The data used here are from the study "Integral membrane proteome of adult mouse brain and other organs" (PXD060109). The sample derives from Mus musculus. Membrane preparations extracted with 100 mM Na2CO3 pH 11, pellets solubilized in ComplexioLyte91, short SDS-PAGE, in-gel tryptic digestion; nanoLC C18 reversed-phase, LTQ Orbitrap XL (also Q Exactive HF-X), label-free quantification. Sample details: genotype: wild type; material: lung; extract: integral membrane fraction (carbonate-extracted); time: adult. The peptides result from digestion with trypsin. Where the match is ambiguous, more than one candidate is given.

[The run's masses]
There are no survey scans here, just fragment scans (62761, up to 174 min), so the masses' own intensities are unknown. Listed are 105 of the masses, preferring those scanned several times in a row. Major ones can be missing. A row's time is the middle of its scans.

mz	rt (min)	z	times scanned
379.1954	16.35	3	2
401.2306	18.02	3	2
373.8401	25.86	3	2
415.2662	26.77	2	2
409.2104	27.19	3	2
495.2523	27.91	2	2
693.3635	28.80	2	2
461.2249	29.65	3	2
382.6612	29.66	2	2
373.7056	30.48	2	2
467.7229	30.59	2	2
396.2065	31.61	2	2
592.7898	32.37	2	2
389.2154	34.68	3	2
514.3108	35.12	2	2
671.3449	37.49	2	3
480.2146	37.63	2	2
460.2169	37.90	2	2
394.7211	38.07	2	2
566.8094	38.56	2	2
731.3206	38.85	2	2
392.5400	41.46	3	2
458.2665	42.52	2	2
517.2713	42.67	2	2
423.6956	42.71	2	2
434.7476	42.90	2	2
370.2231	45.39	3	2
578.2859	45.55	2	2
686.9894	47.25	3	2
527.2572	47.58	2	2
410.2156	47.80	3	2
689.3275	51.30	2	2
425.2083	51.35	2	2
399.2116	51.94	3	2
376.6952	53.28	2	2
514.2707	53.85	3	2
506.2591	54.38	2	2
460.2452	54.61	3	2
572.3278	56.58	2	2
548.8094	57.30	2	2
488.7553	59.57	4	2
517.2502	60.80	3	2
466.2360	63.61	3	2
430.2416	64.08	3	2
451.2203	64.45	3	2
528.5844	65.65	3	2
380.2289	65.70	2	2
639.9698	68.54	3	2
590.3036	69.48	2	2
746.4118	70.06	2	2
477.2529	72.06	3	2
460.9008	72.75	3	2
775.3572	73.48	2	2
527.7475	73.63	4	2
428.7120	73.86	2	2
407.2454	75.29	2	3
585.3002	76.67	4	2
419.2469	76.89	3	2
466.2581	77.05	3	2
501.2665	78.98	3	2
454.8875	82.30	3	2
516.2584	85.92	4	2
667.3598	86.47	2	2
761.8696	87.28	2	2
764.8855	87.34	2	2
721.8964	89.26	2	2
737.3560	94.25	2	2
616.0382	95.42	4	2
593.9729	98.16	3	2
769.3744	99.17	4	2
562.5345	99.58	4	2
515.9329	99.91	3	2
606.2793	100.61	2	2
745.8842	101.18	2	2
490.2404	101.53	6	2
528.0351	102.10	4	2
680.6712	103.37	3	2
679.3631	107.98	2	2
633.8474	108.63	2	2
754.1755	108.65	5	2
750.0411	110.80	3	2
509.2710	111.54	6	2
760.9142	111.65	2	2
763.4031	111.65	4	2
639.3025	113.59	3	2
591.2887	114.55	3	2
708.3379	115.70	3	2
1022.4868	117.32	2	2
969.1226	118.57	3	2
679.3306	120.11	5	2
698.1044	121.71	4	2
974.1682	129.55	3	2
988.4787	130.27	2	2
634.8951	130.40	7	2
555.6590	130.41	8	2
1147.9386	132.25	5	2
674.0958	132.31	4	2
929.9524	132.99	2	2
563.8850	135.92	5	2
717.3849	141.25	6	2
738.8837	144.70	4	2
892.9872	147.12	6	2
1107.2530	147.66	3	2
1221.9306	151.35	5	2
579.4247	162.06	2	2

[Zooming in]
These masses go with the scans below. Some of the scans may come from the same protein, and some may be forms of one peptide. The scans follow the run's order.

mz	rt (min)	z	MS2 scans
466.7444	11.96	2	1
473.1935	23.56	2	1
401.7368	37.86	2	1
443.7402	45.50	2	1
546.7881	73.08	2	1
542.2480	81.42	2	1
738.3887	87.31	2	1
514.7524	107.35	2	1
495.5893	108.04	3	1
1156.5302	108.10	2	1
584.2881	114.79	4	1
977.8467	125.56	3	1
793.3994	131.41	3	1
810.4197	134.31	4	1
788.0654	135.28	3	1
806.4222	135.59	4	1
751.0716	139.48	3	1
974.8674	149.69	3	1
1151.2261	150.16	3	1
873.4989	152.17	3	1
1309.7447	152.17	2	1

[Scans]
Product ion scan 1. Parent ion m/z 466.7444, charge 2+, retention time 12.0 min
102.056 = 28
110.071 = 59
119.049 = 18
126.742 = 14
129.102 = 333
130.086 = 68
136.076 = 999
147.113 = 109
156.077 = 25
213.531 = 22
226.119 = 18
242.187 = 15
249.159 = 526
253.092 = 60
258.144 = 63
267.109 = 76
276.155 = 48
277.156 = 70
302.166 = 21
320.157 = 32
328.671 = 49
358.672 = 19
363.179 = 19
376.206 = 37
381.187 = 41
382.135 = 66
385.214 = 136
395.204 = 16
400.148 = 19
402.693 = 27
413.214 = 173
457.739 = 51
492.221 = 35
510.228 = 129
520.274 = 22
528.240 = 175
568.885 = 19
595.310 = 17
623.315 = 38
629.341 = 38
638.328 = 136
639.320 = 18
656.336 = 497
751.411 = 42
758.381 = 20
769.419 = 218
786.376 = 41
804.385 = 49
Interpretation: YLKDHEK
Match confidence: very high
Protein: Mitochondrial adenyl nucleotide antiporter SLC25A24 (Slc25a24, Q8BMD8)
Peaks accounted for:
102.056 E immonium
110.071 H immonium
129.102 y(1)-H2O
130.086 y(1)-NH3
136.076 Y immonium
147.113 y(1)
242.187 LK internal
249.159 a(2)
253.092 DH internal
258.144 y(2)-H2O
267.109 HE internal
276.155 y(2)
277.156 b(2)
320.157 y(5)-NH3++
328.671 y(5)++
376.206 y(6)-H2O++
381.187 KDH internal
382.135 DHE internal
385.214 y(6)++
395.204 y(3)-H2O
413.214 y(3)
457.739 precursor-H2O++
510.228 y(4)-H2O
520.274 b(4)
528.240 y(4)
638.328 y(5)-H2O
639.320 b(5)-H2O
656.336 y(5)
751.411 y(6)-H2O
758.381 a(6)
769.419 y(6)
786.376 b(6)

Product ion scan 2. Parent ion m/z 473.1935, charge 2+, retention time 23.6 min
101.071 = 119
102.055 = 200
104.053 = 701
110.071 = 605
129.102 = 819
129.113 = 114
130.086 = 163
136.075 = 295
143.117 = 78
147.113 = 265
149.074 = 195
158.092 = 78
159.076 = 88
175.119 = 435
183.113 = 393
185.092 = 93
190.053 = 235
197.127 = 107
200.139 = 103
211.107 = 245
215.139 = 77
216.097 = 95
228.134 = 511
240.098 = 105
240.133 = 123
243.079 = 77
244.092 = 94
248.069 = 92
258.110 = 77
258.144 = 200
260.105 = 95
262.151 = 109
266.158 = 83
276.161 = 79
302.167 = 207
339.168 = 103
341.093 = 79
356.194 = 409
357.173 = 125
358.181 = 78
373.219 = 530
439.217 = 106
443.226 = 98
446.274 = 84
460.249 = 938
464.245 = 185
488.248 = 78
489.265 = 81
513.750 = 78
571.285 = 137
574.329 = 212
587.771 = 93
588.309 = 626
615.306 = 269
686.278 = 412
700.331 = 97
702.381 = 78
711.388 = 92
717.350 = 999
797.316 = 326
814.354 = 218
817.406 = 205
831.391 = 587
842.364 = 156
Interpretation: MQSC(+57.02)YEK
Match confidence: very high
Protein: Protein Niban 2 (Niban2, Q8R1F1)
Peaks accounted for:
101.071 Q immonium
102.055 E immonium
104.053 M immonium
129.102 y(1)-H2O
130.086 y(1)-NH3
136.075 Y immonium
147.113 y(1)
243.079 b(2)-NH3
258.144 y(2)-H2O
260.105 b(2)
439.217 y(3)
686.278 y(5)
797.316 y(6)-NH3

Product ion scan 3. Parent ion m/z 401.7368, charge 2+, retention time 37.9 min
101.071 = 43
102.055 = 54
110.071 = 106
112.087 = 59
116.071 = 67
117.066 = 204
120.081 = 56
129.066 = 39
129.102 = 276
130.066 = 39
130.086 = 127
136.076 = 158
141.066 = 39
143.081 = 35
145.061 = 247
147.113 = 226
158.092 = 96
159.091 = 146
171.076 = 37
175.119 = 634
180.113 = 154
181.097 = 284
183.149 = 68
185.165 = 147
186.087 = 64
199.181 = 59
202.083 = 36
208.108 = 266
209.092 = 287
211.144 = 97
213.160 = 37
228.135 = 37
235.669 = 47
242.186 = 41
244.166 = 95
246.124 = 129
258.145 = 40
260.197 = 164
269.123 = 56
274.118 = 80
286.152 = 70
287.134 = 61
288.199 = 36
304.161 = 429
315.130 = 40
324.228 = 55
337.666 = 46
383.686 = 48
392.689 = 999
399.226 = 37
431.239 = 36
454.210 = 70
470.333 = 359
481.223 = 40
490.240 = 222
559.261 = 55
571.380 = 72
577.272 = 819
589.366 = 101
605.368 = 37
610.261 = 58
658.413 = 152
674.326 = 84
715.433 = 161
Interpretation: SGSTPILK
Match confidence: very high
Protein: Protein Niban 2 (Niban2, Q8R1F1)
Peaks accounted for:
117.066 a(2)
129.102 y(1)-H2O
130.086 y(1)-NH3
145.061 b(2)
147.113 y(1)
235.669 y(4)++
242.186 y(2)-H2O
260.197 y(2)
315.130 b(4)-H2O
324.228 PIL internal
399.226 STPI internal
470.333 y(4)
571.380 y(5)
658.413 y(6)
715.433 y(7)

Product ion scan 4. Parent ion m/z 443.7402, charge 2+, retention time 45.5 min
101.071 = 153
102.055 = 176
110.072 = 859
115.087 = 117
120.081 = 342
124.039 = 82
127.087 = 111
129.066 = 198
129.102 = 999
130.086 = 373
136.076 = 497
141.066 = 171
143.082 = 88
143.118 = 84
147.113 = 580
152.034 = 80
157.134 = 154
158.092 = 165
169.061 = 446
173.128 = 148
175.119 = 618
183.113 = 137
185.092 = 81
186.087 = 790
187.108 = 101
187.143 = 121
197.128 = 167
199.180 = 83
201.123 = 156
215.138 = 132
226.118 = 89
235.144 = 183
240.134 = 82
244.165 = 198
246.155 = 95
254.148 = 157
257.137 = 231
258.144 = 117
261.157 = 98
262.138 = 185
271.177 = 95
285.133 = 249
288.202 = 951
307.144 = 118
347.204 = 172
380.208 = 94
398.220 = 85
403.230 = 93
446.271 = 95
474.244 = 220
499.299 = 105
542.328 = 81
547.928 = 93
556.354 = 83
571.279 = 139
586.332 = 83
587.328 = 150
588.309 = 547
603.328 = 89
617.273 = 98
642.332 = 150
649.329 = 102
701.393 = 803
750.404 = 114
Interpretation: no reliable match

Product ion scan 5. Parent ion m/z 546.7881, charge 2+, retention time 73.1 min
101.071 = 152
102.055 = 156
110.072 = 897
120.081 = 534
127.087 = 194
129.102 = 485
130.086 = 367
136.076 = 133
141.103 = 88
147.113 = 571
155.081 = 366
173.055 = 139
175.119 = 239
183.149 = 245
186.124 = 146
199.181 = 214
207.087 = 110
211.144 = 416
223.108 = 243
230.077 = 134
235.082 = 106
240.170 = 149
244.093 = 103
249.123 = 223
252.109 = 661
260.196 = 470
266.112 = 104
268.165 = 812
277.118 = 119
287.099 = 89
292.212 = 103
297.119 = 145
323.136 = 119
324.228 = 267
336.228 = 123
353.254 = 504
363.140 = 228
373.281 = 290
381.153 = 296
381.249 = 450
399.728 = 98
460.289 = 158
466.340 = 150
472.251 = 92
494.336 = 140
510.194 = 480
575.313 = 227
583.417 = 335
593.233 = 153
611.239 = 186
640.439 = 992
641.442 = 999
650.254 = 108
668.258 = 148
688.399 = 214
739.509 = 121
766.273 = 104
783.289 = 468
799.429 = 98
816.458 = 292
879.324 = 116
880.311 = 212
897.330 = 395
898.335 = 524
Interpretation: FEQLDTAIR
Match confidence: high
Protein: ATP-binding cassette sub-family D member 2 (Abcd2, Q61285)
Peaks accounted for:
101.071 Q immonium
102.055 E immonium
120.081 F immonium
175.119 y(1)
249.123 a(2)
277.118 b(2)
399.728 y(7)-H2O++
460.289 y(4)
575.313 y(5)
688.399 y(6)
799.429 y(7)-NH3
816.458 y(7)
Looks chimeric with: HNEETGDNVGPLIIK, charge 3, m/z 545.95; its peaks: y(1) 147.113, b(2) 252.109, y(2) 260.196, y(3) 373.281, b(3) 381.153, b(4) 510.194, y(5) 583.417, b(5) 611.239, y(6) 640.439, b(6) 668.258, y(7) 739.509, b(7) 783.289, b(8) 897.330

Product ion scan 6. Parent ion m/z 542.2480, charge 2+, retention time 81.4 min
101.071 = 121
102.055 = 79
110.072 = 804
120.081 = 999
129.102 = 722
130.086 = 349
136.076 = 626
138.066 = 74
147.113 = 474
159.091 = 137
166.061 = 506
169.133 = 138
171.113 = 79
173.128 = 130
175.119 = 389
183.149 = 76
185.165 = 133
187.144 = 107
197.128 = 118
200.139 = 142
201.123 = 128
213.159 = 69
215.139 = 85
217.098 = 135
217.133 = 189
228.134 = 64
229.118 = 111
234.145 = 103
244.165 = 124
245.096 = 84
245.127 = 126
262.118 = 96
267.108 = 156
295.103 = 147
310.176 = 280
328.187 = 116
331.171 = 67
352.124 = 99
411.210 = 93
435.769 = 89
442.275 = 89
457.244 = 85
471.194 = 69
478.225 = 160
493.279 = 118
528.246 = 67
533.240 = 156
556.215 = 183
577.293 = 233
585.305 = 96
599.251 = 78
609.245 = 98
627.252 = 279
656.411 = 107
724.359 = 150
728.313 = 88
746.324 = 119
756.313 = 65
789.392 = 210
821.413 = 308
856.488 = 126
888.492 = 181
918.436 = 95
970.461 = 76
Interpretation: (+27.99)-HEGFGAFYK
Match confidence: high
Protein: Mitochondrial adenyl nucleotide antiporter SLC25A24 (Slc25a24, Q8BMD8)
Peaks accounted for:
102.055 E immonium
110.072 H immonium
120.081 F immonium
129.102 y(1)-H2O
130.086 y(1)-NH3
136.076 Y immonium
138.066 a(1)
147.113 y(1)
166.061 b(1)
262.118 GFG internal
267.108 a(2)
295.103 b(2)
310.176 y(2)
352.124 b(3)
457.244 y(3)
533.240 precursor-H2O++
556.215 b(5)
585.305 y(5)
609.245 b(6)-H2O
627.252 b(6)
756.313 b(7)-H2O
789.392 y(7)
918.436 y(8)

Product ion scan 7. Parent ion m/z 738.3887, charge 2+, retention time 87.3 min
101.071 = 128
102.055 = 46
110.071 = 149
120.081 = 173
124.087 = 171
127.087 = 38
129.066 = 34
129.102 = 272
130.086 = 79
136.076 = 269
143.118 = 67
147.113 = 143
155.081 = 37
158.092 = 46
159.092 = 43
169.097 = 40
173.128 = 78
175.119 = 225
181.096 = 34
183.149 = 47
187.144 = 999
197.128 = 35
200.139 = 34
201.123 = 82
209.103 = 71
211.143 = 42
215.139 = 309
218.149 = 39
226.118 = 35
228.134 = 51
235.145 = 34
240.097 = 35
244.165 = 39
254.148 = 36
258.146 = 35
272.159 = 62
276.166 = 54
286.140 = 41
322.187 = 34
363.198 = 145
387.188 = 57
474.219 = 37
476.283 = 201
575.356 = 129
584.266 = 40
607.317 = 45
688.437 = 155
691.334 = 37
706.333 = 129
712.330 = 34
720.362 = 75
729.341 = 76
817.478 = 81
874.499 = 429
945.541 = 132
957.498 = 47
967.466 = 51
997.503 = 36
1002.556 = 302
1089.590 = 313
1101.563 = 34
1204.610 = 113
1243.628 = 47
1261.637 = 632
Interpretation: TLGDSGAGELVLSTR
Match confidence: very high
Protein: Platelet-derived growth factor receptor beta (Pdgfrb, P05622)
Peaks accounted for:
101.071 GA-CO internal
102.055 E immonium
129.066 GA internal
158.092 y(1)-NH3
173.128 LS-CO internal
175.119 y(1)
187.144 a(2)
197.128 b(2)-H2O
201.123 LS internal
215.139 b(2)
244.165 a(3)
254.148 b(3)-H2O
272.159 b(3)
276.166 y(2)
286.140 LGD internal
363.198 y(3)
387.188 b(4)
474.219 b(5)
476.283 y(4)
575.356 y(5)
584.266 b(7)-H2O
688.437 y(6)
817.478 y(7)
874.499 y(8)
945.541 y(9)
1002.556 y(10)
1089.590 y(11)
1204.610 y(12)
1243.628 y(13)-H2O
1261.637 y(13)

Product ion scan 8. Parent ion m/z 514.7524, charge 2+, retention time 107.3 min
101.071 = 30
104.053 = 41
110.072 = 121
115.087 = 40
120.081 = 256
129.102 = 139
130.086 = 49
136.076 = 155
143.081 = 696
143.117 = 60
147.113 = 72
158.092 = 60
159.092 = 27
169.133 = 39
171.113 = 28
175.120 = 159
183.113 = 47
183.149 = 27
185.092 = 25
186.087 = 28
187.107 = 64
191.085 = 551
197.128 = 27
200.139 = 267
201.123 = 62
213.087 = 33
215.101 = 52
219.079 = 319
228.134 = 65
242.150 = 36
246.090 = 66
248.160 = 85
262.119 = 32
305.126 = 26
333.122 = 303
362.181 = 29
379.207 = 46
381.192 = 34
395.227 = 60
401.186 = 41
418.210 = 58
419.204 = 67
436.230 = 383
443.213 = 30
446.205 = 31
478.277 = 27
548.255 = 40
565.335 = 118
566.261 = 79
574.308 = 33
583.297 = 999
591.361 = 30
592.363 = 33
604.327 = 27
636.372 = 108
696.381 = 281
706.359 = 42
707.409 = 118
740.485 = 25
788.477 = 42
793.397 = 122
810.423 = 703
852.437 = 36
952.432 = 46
Interpretation: SMNIFGGFR
Match confidence: very high
Protein: Mitochondrial adenyl nucleotide antiporter SLC25A24 (Slc25a24, Q8BMD8)
Peaks accounted for:
104.053 M immonium
120.081 F immonium
158.092 y(1)-NH3
175.120 y(1)
191.085 a(2)
200.139 NI-CO internal
219.079 b(2)
228.134 NI internal
246.090 MN internal
262.119 FGG internal
305.126 a(3)
333.122 b(3)
362.181 y(3)-NH3
379.207 y(3)
418.210 a(4)
419.204 y(4)-NH3
436.230 y(4)
446.205 b(4)
583.297 y(5)
696.381 y(6)
793.397 y(7)-NH3
810.423 y(7)
Looks chimeric with: ANNTTYGLAAGLFTK, charge 3, m/z 514.60; its peaks: y(1) 147.113, b(2) 186.087, y(2) 248.160, y(3) 395.227, y(5) 565.335, y(6) 636.372, y(7) 707.409

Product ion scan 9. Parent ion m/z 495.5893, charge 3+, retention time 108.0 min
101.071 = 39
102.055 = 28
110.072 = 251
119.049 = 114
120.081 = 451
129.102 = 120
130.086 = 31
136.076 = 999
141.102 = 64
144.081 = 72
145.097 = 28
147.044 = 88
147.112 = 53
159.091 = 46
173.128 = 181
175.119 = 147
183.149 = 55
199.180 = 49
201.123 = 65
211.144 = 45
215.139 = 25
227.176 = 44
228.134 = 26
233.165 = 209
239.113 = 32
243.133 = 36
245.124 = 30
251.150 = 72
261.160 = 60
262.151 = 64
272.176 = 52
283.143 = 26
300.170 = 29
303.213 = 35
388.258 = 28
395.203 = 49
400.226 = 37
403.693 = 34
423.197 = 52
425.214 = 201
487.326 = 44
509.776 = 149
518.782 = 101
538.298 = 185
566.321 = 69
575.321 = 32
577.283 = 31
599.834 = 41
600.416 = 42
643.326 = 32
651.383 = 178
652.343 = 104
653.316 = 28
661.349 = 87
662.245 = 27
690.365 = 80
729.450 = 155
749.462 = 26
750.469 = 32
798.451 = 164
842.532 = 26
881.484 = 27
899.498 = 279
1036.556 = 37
Interpretation: YGDLHTFLLYSR
Match confidence: very high
Protein: Tyrosine-protein kinase Mer (Mertk, Q60805)
Peaks accounted for:
110.072 H immonium
120.081 F immonium
136.076 Y immonium
175.119 y(1)
199.180 LL-CO internal
227.176 LL internal
233.165 FL-CO internal
239.113 HT internal
245.124 y(2)-NH3
251.150 LH internal
261.160 FL internal
262.151 y(2)
423.197 GDLH internal
425.214 y(3)
509.776 y(8)-H2O++
518.782 y(8)++
538.298 y(4)
566.321 y(9)-H2O++
575.321 y(9)++
651.383 y(5)
652.343 y(11)-H2O++
661.349 y(11)++
798.451 y(6)
881.484 y(7)-H2O
899.498 y(7)
1036.556 y(8)

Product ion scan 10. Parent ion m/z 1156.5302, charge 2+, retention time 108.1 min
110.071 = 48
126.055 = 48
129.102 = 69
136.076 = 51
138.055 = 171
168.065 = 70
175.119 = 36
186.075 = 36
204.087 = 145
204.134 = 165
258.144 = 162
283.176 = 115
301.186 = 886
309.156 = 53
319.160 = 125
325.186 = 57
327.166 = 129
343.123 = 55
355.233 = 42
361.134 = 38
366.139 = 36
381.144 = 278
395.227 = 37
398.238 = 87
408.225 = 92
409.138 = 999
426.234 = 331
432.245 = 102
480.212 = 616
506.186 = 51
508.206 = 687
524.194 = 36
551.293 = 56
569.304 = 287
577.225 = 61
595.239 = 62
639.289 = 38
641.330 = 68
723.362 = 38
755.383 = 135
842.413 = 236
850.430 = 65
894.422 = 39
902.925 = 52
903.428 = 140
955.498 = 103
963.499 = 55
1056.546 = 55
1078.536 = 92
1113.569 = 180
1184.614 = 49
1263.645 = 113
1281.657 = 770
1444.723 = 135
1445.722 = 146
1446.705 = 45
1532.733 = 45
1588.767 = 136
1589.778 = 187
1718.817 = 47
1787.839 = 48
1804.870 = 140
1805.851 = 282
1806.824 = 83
Interpretation: unassigned

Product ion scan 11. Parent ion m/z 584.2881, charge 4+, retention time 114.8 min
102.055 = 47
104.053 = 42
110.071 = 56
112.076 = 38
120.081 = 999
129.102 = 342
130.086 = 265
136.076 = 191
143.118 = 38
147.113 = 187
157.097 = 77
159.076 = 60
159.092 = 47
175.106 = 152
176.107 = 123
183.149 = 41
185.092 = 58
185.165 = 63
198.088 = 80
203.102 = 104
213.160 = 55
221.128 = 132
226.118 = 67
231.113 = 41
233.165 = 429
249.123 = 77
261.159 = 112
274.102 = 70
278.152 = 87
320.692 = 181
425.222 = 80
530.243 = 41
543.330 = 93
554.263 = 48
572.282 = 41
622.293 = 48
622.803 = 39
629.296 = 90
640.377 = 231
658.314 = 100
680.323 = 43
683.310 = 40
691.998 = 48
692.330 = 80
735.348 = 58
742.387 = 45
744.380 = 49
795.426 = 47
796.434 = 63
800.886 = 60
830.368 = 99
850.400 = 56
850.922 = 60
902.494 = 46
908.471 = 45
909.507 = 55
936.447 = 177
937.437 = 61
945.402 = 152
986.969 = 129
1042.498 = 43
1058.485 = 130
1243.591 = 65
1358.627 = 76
Interpretation: IFTTGDVNKDGKLDFEEFMK
Match confidence: very high
Protein: Mitochondrial adenyl nucleotide antiporter SLC25A24 (Slc25a24, Q8BMD8)
Peaks accounted for:
102.055 E immonium
104.053 M immonium
120.081 F immonium
129.102 y(1)-H2O
130.086 y(1)-NH3
147.113 y(1)
159.076 TG internal
175.106 TT-CO internal
185.092 TT-H2O internal
203.102 TT internal
221.128 FT-CO internal
231.113 FT-H2O internal
233.165 a(2)
249.123 FT internal
261.159 b(2)
274.102 TGD internal
278.152 y(2)
425.222 y(3)
554.263 y(4)
658.314 y(17)+++
683.310 y(5)
691.998 y(18)+++
692.330 y(18)+++ iso1
735.348 y(12)-NH3++
800.886 y(13)++
830.368 y(6)
936.447 y(16)++
945.402 y(7)
986.969 y(17)++
1058.485 y(8)
1243.591 y(10)
1358.627 y(11)

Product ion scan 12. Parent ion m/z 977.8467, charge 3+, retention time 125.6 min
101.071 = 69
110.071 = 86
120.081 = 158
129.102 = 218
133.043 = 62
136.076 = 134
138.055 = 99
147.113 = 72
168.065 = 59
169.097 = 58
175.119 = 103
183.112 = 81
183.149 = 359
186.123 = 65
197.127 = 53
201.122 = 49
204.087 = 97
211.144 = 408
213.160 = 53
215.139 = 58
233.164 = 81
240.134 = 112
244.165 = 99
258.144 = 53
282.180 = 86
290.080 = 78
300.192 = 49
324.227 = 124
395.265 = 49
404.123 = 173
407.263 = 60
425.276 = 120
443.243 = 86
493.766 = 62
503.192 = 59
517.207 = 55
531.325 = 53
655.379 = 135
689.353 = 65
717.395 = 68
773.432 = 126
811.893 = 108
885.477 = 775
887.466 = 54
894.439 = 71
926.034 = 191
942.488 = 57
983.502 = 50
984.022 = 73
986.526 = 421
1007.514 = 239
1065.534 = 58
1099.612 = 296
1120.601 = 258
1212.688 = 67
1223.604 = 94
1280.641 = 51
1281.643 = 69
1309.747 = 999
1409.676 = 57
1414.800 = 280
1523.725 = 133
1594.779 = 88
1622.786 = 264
Interpretation: GTVIDVDHGIIC(+57.02)ENVPIITPAGEVVASR
Match confidence: very high
Protein: ATP-binding cassette sub-family D member 2 (Abcd2, Q61285)
Peaks accounted for:
110.071 H immonium
133.043 C(cam) immonium
169.097 PA internal
175.119 y(1)
183.112 TV-H2O internal
183.149 PI-CO internal
197.127 VP internal
201.122 TV internal
211.144 PI internal
213.160 VI internal
215.139 IT internal
240.134 b(3)-H2O
258.144 b(3)
290.080 C(+57.02)E internal
324.227 PII internal
404.123 C(+57.02)EN internal
425.276 PIIT internal
443.243 y(9)++
493.766 y(10)++
503.192 C(+57.02)ENV internal
517.207 IC(+57.02)EN internal
531.325 y(5)
655.379 y(13)++
717.395 y(7)
811.893 b(15)++
885.477 y(9)
894.439 b(9)
986.526 y(10)
1007.514 b(10)
1099.612 y(11)
1120.601 b(11)
1212.688 y(12)
1280.641 b(12)
1281.643 b(12) iso1
1309.747 y(13)
1409.676 b(13)
1523.725 b(14)
1622.786 b(15)

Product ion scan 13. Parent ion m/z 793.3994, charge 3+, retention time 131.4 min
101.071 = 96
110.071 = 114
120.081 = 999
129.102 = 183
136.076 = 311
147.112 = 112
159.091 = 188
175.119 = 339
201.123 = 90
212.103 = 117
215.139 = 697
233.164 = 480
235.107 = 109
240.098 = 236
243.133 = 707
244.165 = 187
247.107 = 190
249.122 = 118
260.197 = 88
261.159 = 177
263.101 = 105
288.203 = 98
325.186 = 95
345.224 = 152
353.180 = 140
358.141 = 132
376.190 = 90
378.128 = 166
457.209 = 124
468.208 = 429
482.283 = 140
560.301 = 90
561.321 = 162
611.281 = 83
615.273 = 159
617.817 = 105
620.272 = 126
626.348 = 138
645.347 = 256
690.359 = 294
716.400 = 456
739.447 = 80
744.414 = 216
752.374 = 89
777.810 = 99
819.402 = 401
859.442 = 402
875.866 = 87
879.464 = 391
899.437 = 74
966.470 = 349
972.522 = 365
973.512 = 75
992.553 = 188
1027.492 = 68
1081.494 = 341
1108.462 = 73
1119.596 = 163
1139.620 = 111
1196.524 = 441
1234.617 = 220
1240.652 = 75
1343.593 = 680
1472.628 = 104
Interpretation: FISGSM(+15.99)AGATAQTFIYPMEVLK
Match confidence: high
Protein: Mitochondrial adenyl nucleotide antiporter SLC25A24 (Slc25a24, Q8BMD8)
Peaks accounted for:
101.071 Q immonium
120.081 F immonium
129.102 y(1)-H2O
136.076 Y immonium
147.112 y(1)
233.164 a(2)
260.197 y(2)
261.159 b(2)
358.141 PME internal
457.209 PMEV internal
716.400 y(6)
879.464 y(7)
992.553 y(8)
1139.620 y(9)
1240.652 y(10)
Looks chimeric with: IEFDDFEEC(+57.02)LLR, charge 2, m/z 793.36; its peaks: y(1) 175.119, b(2) 243.133, y(2) 288.203, y(4) 561.321, y(5) 690.359, y(6) 819.402, y(7) 966.470, y(8) 1081.494, y(9) 1196.524, y(10) 1343.593, y(11) 1472.628

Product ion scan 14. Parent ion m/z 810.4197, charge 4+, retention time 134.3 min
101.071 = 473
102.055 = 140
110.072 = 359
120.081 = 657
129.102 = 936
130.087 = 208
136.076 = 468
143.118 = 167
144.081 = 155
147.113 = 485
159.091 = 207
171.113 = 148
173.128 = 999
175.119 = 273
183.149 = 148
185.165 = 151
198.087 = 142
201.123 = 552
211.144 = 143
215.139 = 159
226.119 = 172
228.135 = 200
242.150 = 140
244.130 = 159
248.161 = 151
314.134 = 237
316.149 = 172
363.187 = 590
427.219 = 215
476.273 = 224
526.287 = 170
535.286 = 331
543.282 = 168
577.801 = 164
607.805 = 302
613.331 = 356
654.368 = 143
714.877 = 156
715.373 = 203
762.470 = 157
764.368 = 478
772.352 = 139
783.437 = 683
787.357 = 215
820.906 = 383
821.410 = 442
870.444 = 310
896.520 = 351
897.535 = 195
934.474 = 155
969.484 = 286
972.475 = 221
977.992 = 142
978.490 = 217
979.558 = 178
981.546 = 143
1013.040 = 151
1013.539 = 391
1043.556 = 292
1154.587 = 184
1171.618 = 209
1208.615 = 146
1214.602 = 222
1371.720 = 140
Interpretation: SLDKNNDGKIEPSEIVQSLQM(+15.99)LGLHISEK
Match confidence: very high
Protein: Mitochondrial adenyl nucleotide antiporter SLC25A24 (Slc25a24, Q8BMD8)
Peaks accounted for:
101.071 Q immonium
102.055 E immonium
110.072 H immonium
129.102 y(1)-H2O
130.087 y(1)-NH3
143.118 LG-CO internal
147.113 y(1)
171.113 LG internal
173.128 a(2)
201.123 b(2)
228.135 VQ internal
242.150 LQ internal
244.130 DK internal
314.134 EPS internal
316.149 b(3)
363.187 y(3)
427.219 b(4)-NH3
476.273 y(4)
526.287 PSEIV internal
543.282 b(10)++
577.801 y(10)-NH3++
607.805 b(11)++
613.331 y(5)
764.368 b(14)++
783.437 y(7)
787.357 b(7)
820.906 b(15)++
821.410 b(15)++ iso1
870.444 b(16)++
896.520 y(8)
934.474 b(17)++
969.484 b(18)-NH3++
972.475 b(9)
977.992 b(18)++
978.490 b(18)++ iso1
979.558 y(9)-CH4SO
1013.040 y(18)++
1043.556 y(9)
1154.587 y(10)-NH3
1171.618 y(10)
1214.602 b(11)
1371.720 y(12)

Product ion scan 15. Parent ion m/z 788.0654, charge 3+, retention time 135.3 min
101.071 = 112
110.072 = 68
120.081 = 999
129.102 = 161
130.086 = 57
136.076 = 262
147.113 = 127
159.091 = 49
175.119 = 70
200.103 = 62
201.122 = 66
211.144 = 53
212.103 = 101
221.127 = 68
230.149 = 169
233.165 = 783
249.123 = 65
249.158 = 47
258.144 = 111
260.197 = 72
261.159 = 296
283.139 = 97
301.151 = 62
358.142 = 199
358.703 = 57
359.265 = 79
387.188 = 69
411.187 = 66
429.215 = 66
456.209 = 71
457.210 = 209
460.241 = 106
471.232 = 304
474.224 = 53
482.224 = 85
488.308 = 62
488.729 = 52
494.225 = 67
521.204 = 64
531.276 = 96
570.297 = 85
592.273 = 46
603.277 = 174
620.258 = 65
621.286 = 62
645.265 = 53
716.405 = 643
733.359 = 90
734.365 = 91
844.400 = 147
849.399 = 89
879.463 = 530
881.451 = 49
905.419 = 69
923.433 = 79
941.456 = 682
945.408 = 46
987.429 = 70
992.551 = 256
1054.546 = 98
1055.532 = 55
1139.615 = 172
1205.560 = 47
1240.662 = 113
Relative to scan 13, the neutral mass is about 16.00 Da lighter. Recurring here: that scan's b(2), y(1), y(2), y(6), y(7), y(8), y(9) and y(10).
Interpretation: FISGSMAGATAQTFIYPMEVLK
Match confidence: very high
Protein: Mitochondrial adenyl nucleotide antiporter SLC25A24 (Slc25a24, Q8BMD8)
Peaks accounted for:
101.071 Q immonium
120.081 F immonium
129.102 y(1)-H2O
130.086 y(1)-NH3
136.076 Y immonium
147.113 y(1)
200.103 AQ internal
201.122 IS internal
221.127 TF-CO internal
233.165 a(2)
249.123 TF internal
258.144 ISG internal
260.197 y(2)
261.159 b(2)
283.139 TAQ-H2O internal
301.151 TAQ internal
358.142 PME internal
358.703 y(6)++
359.265 y(3)
457.210 PMEV internal
488.308 y(4)
521.204 YPME internal
570.297 PMEVL internal
716.405 y(6)
879.463 y(7)
905.419 b(10)-H2O
923.433 b(10)
992.551 y(8)
1139.615 y(9)
1205.560 b(13)-H2O
1240.662 y(10)

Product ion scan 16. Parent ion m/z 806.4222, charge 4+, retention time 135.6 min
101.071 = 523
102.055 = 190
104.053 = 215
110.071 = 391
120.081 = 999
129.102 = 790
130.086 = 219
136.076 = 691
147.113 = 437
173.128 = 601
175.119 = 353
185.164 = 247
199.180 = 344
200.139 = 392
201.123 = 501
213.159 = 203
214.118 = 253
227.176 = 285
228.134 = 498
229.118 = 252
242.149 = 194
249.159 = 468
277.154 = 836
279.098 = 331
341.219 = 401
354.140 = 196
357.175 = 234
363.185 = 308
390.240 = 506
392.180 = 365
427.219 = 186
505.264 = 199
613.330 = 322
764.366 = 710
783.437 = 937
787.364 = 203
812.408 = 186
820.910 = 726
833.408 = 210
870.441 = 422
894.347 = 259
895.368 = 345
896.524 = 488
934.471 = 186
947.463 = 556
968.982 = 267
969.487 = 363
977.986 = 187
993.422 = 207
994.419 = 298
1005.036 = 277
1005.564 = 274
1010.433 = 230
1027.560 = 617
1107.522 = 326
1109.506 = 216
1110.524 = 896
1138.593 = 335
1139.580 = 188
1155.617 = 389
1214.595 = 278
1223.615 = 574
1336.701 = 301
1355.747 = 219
Relative to scan 14, this peptide measures about 15.99 Da lighter. The peaks in common include that scan's b(16)++, b(17)++, b(18)++, y(1), y(3), y(5), y(7) and y(8). Shifted by that mass, divided by the ion's charge: scan 14's y(9) to 1027.560, y(10) to 1155.617, y(12) to 1355.747, y(18)++ to 1005.036.
Interpretation: SLDKNNDGKIEPSEIVQSLQMLGLHISEK
Match confidence: very high
Protein: Mitochondrial adenyl nucleotide antiporter SLC25A24 (Slc25a24, Q8BMD8)
Peaks accounted for:
101.071 Q immonium
102.055 E immonium
104.053 M immonium
110.071 H immonium
129.102 y(1)-H2O
130.086 y(1)-NH3
147.113 y(1)
173.128 a(2)
185.164 IV-CO internal
200.139 VQ-CO internal
201.123 b(2)
213.159 IV internal
228.134 VQ internal
229.118 LD internal
242.149 LQ internal
341.219 IVQ internal
363.185 y(3)
427.219 b(4)-NH3
613.330 y(5)
764.366 b(14)++
783.437 y(7)
787.364 b(7)
820.910 b(15)++
870.441 b(16)++
896.524 y(8)
934.471 b(17)++
968.982 b(18)-H2O++
969.487 b(18)-H2O++ iso1
977.986 b(18)++
1005.036 y(18)++
1027.560 y(9)
1138.593 y(10)-NH3
1155.617 y(10)
1214.595 b(11)
1355.747 y(12)

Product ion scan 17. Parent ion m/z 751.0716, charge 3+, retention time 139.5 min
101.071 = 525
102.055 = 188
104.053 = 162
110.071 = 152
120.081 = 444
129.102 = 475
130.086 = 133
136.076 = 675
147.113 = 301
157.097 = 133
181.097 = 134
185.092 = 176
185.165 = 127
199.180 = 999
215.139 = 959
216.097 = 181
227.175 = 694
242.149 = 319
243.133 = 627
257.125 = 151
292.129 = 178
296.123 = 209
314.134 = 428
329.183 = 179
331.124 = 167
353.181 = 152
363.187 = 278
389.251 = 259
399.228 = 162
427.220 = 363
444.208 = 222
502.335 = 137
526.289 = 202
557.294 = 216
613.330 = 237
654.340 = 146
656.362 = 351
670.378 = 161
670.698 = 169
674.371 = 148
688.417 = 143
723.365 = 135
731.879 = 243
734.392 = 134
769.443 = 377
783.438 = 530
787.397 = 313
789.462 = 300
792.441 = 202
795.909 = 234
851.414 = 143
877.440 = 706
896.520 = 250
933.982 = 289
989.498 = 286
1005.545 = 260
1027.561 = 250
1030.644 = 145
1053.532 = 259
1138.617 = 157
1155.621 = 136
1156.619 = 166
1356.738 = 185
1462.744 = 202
Relative to scan 16, the neutral mass is about 971.47 Da lighter. Shared peaks include that scan's y(1), y(3), y(5), y(7), y(8), y(9) and y(10). Shifted by that mass: scan 16's b(11) to 243.133 (b(2) here).
Interpretation: IEPSEIVQSLQMLGLHISEK
Match confidence: high
Protein: Mitochondrial adenyl nucleotide antiporter SLC25A24 (Slc25a24, Q8BMD8)
Peaks accounted for:
101.071 Q immonium
102.055 E immonium
104.053 M immonium
110.071 H immonium
129.102 y(1)-H2O
130.086 y(1)-NH3
147.113 y(1)
215.139 a(2)
243.133 b(2)
296.123 EPS-H2O internal
314.134 EPS internal
329.183 QSL internal
363.187 y(3)
427.220 b(4)
526.289 PSEIV internal
613.330 y(5)
783.438 y(7)
896.520 y(8)
1027.561 y(9)
1155.621 y(10)
1156.619 y(10) iso1
Looks chimeric with: LLVDSQLLQQLYQDSDDLKTWINKK, charge 4, m/z 751.90; its peaks: b(2) 227.175, y(3) 389.251, y(4) 502.335, b(6) 656.362, y(5) 688.417, b(7) 769.443, y(6) 789.462, y(8) 1030.644

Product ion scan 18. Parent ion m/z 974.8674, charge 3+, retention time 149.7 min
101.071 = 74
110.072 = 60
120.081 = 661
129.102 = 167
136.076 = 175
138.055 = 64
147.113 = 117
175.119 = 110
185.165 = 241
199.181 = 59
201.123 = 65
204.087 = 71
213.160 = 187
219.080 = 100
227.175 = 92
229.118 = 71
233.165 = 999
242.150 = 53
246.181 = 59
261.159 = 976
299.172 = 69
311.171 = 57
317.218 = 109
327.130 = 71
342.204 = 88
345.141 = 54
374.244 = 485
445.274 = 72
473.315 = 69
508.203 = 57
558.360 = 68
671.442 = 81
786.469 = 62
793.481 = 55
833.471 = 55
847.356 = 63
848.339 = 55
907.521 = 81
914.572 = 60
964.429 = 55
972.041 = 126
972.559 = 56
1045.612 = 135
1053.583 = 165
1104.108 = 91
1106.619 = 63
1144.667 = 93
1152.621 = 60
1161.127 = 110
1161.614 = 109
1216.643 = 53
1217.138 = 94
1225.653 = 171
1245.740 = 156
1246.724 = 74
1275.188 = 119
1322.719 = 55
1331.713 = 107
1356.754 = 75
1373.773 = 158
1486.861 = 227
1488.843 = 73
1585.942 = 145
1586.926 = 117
Interpretation: FILVENTYEEVVLQTVMKDILQAVK
Match confidence: very high
Protein: Protein Niban 2 (Niban2, Q8R1F1)
Peaks accounted for:
101.071 Q immonium
120.081 F immonium
129.102 y(1)-H2O
136.076 Y immonium
147.113 y(1)
185.165 LV-CO internal
199.181 IL-CO internal
201.123 TV internal
213.160 LV internal
227.175 IL internal
229.118 VE internal
233.165 a(2)
242.150 LQ internal
246.181 y(2)
261.159 b(2)
299.172 QAV internal
317.218 y(3)
327.130 ENT-H2O internal
342.204 LVE internal
345.141 ENT internal
374.244 b(3)
445.274 y(4)
473.315 b(4)
508.203 ENTY internal
558.360 y(5)
671.442 y(6)
786.469 y(7)
793.481 y(14)++
907.521 y(16)++
914.572 y(8)
972.041 y(17)++
1045.612 y(9)
1053.583 y(18)++
1104.108 y(19)++
1144.667 y(10)
1152.621 y(20)-NH3++
1161.127 y(20)++
1216.643 y(21)-H2O++
1217.138 y(21)-NH3++
1225.653 y(21)++
1245.740 y(11)
1275.188 y(22)++
1322.719 y(23)-H2O++
1331.713 y(23)++
1356.754 y(12)-NH3
1373.773 y(12)
1486.861 y(13)
1585.942 y(14)

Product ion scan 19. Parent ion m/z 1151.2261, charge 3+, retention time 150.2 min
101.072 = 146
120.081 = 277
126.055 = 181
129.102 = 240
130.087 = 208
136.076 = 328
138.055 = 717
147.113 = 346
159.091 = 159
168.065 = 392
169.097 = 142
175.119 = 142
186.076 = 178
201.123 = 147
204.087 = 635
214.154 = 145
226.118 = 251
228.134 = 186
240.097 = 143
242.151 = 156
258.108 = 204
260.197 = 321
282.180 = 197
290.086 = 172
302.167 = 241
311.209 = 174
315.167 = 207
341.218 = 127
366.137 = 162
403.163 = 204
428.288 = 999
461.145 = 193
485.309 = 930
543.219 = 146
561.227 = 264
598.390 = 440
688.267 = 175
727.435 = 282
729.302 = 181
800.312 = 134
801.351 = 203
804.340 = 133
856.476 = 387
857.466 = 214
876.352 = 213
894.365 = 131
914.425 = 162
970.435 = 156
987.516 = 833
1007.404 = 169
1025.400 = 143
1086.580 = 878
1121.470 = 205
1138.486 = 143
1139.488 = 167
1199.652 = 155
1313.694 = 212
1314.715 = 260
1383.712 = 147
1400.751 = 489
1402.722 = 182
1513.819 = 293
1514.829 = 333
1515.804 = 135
Interpretation: EQYGTWEMLC(+57.02)GNEVQILSNLVMEELGPALK
Match confidence: very high
Protein: Protein Niban 2 (Niban2, Q8R1F1)
Peaks accounted for:
101.072 Q immonium
129.102 y(1)-H2O
130.087 y(1)-NH3
136.076 Y immonium
147.113 y(1)
159.091 W immonium
169.097 PA internal
201.123 LS internal
214.154 QI-CO internal
226.118 GPA internal
228.134 VQ internal
240.097 b(2)-H2O
242.151 QI internal
258.108 b(2)
260.197 y(2)
282.180 PAL internal
315.167 LSN internal
341.218 VQI internal
403.163 b(3)-H2O
428.288 y(4)
461.145 C(+57.02)GNE internal
485.309 y(5)
561.227 b(5)-H2O
598.390 y(6)
727.435 y(7)
856.476 y(8)
876.352 b(7)-H2O
894.365 b(7)
987.516 y(9)
1007.404 b(8)-H2O
1025.400 b(8)
1086.580 y(10)
1121.470 b(9)-NH3
1138.486 b(9)
1139.488 b(9) iso1
1383.712 y(13)-NH3
1400.751 y(13)
1513.819 y(14)
1514.829 y(14) iso1

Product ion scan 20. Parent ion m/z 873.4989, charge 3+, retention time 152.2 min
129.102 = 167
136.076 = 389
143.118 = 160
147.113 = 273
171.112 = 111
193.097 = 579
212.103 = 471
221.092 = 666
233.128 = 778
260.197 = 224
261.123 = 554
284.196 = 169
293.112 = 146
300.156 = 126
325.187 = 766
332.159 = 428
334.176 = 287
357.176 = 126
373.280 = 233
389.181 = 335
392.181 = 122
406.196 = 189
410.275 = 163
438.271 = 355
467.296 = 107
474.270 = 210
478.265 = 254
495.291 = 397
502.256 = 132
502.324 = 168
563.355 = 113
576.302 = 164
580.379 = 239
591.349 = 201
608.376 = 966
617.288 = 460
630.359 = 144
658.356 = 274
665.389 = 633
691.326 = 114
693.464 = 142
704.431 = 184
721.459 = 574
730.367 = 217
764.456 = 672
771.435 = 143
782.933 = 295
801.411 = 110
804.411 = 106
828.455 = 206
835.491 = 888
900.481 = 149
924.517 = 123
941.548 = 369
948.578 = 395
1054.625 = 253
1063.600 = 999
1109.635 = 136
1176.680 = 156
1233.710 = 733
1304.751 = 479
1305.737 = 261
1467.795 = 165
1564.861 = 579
Interpretation: GYIPNLLGIIPYAGIDLAVYELLK
Match confidence: very high
Protein: Mitochondrial adenyl nucleotide antiporter SLC25A24 (Slc25a24, Q8BMD8)
Peaks accounted for:
129.102 y(1)-H2O
136.076 Y immonium
143.118 LG-CO internal
147.113 y(1)
171.112 LG internal
193.097 a(2)
212.103 PN internal
221.092 b(2)
233.128 PY-CO internal
260.197 y(2)
261.123 PY internal
284.196 LLG internal
293.112 YE internal
300.156 DLA internal
325.187 IPN internal
332.159 PYA internal
334.176 b(3)
357.176 AGID internal
373.280 y(3)
389.181 PYAG internal
392.181 VYE internal
406.196 YEL internal
438.271 IPNL internal
495.291 PNLLG internal
502.324 y(4)
608.376 PNLLGI internal
617.288 PYAGID internal
630.359 a(6)
658.356 b(6)
665.389 y(5)
764.456 y(6)
771.435 b(7)
782.933 y(14)++
828.455 b(8)
835.491 y(7)
941.548 b(9)
948.578 y(8)
1054.625 b(10)
1063.600 y(9)
1176.680 y(10)
1233.710 y(11)
1304.751 y(12)
1467.795 y(13)
1564.861 y(14)

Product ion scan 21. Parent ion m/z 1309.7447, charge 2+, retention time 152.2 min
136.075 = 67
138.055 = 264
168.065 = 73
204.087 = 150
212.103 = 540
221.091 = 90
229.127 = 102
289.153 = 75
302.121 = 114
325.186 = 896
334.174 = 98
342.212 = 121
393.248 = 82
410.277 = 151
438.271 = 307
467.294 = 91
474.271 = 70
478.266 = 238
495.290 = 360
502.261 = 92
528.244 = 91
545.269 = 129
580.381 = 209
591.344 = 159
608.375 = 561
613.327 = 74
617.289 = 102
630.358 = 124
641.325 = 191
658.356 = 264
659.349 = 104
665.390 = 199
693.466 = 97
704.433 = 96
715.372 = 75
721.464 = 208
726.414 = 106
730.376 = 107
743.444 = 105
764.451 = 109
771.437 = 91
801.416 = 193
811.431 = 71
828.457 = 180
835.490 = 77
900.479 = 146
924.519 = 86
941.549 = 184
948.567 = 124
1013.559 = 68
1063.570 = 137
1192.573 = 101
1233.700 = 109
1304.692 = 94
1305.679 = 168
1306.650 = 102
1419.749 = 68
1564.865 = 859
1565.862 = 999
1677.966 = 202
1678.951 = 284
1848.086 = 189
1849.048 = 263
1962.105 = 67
The same neutral mass as scan 20, at another charge and at about the same time. Recurring here: scan 20's b(8), b(9), y(5), y(6), y(7), y(8), y(11) and y(14).
Interpretation: GYIPNLLGIIPYAGIDLAVYELLK
Match confidence: very high
Protein: Mitochondrial adenyl nucleotide antiporter SLC25A24 (Slc25a24, Q8BMD8)
Peaks accounted for:
136.075 Y immonium
221.091 b(2)
325.186 IPN internal
334.174 b(3)
438.271 IPNL internal
495.290 PNLLG internal
502.261 PYAGI internal
528.244 b(5)-NH3
545.269 b(5)
608.375 PNLLGI internal
617.289 PYAGID internal
630.358 a(6)
641.325 b(6)-NH3
658.356 b(6)
665.390 y(5)
743.444 a(7)
764.451 y(6)
771.437 b(7)
811.431 b(8)-NH3
828.457 b(8)
835.490 y(7)
924.519 y(17)++
941.549 b(9)
948.567 y(8)
1233.700 y(11)
1564.865 y(14)
1565.862 y(14) iso1
1677.966 y(15)
1848.086 y(17)

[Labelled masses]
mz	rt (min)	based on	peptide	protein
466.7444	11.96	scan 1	YLKDHEK	Slc25a24
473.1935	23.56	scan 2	MQSC(+57.02)YEK	Niban2
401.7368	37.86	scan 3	SGSTPILK	Niban2
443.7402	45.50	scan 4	unassigned	-
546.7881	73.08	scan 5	FEQLDTAIR	Abcd2
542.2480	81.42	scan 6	(+27.99)-HEGFGAFYK	Slc25a24
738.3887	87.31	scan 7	TLGDSGAGELVLSTR	Pdgfrb
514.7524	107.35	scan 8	SMNIFGGFR	Slc25a24
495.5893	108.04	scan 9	YGDLHTFLLYSR	Mertk
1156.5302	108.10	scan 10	unassigned	-
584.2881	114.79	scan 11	IFTTGDVNKDGKLDFEEFMK	Slc25a24
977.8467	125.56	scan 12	GTVIDVDHGIIC(+57.02)ENVPIITPAGEVVASR	Abcd2
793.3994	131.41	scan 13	FISGSM(+15.99)AGATAQTFIYPMEVLK	Slc25a24
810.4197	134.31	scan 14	SLDKNNDGKIEPSEIVQSLQM(+15.99)LGLHISEK	Slc25a24
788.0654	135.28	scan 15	FISGSMAGATAQTFIYPMEVLK	Slc25a24
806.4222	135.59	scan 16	SLDKNNDGKIEPSEIVQSLQMLGLHISEK	Slc25a24
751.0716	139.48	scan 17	IEPSEIVQSLQMLGLHISEK	Slc25a24
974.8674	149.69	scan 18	FILVENTYEEVVLQTVMKDILQAVK	Niban2
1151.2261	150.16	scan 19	EQYGTWEMLC(+57.02)GNEVQILSNLVMEELGPALK	Niban2
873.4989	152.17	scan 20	GYIPNLLGIIPYAGIDLAVYELLK	Slc25a24
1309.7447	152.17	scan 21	GYIPNLLGIIPYAGIDLAVYELLK	Slc25a24

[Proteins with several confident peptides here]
- Scans 1, 6, 8, 11, 13, 14, 15, 16, 17, 20 and 21: 8 peptides of Mitochondrial adenyl nucleotide antiporter SLC25A24 (Slc25a24, Q8BMD8). These scans cover residues 63-89, 97-125, 229-237, 290-311 and 335-367 of its 475 residues.
- Scans 2, 3, 18 and 19: 4 peptides of Protein Niban 2 (Niban2, Q8R1F1). These scans cover residues 146-153, 221-250, 402-408 and 530-554 of its 749 residues.
- Scans 5 and 12: 2 peptides of ATP-binding cassette sub-family D member 2 (Abcd2, Q61285). These scans cover residues 470-497 and 686-694 of its 741 residues.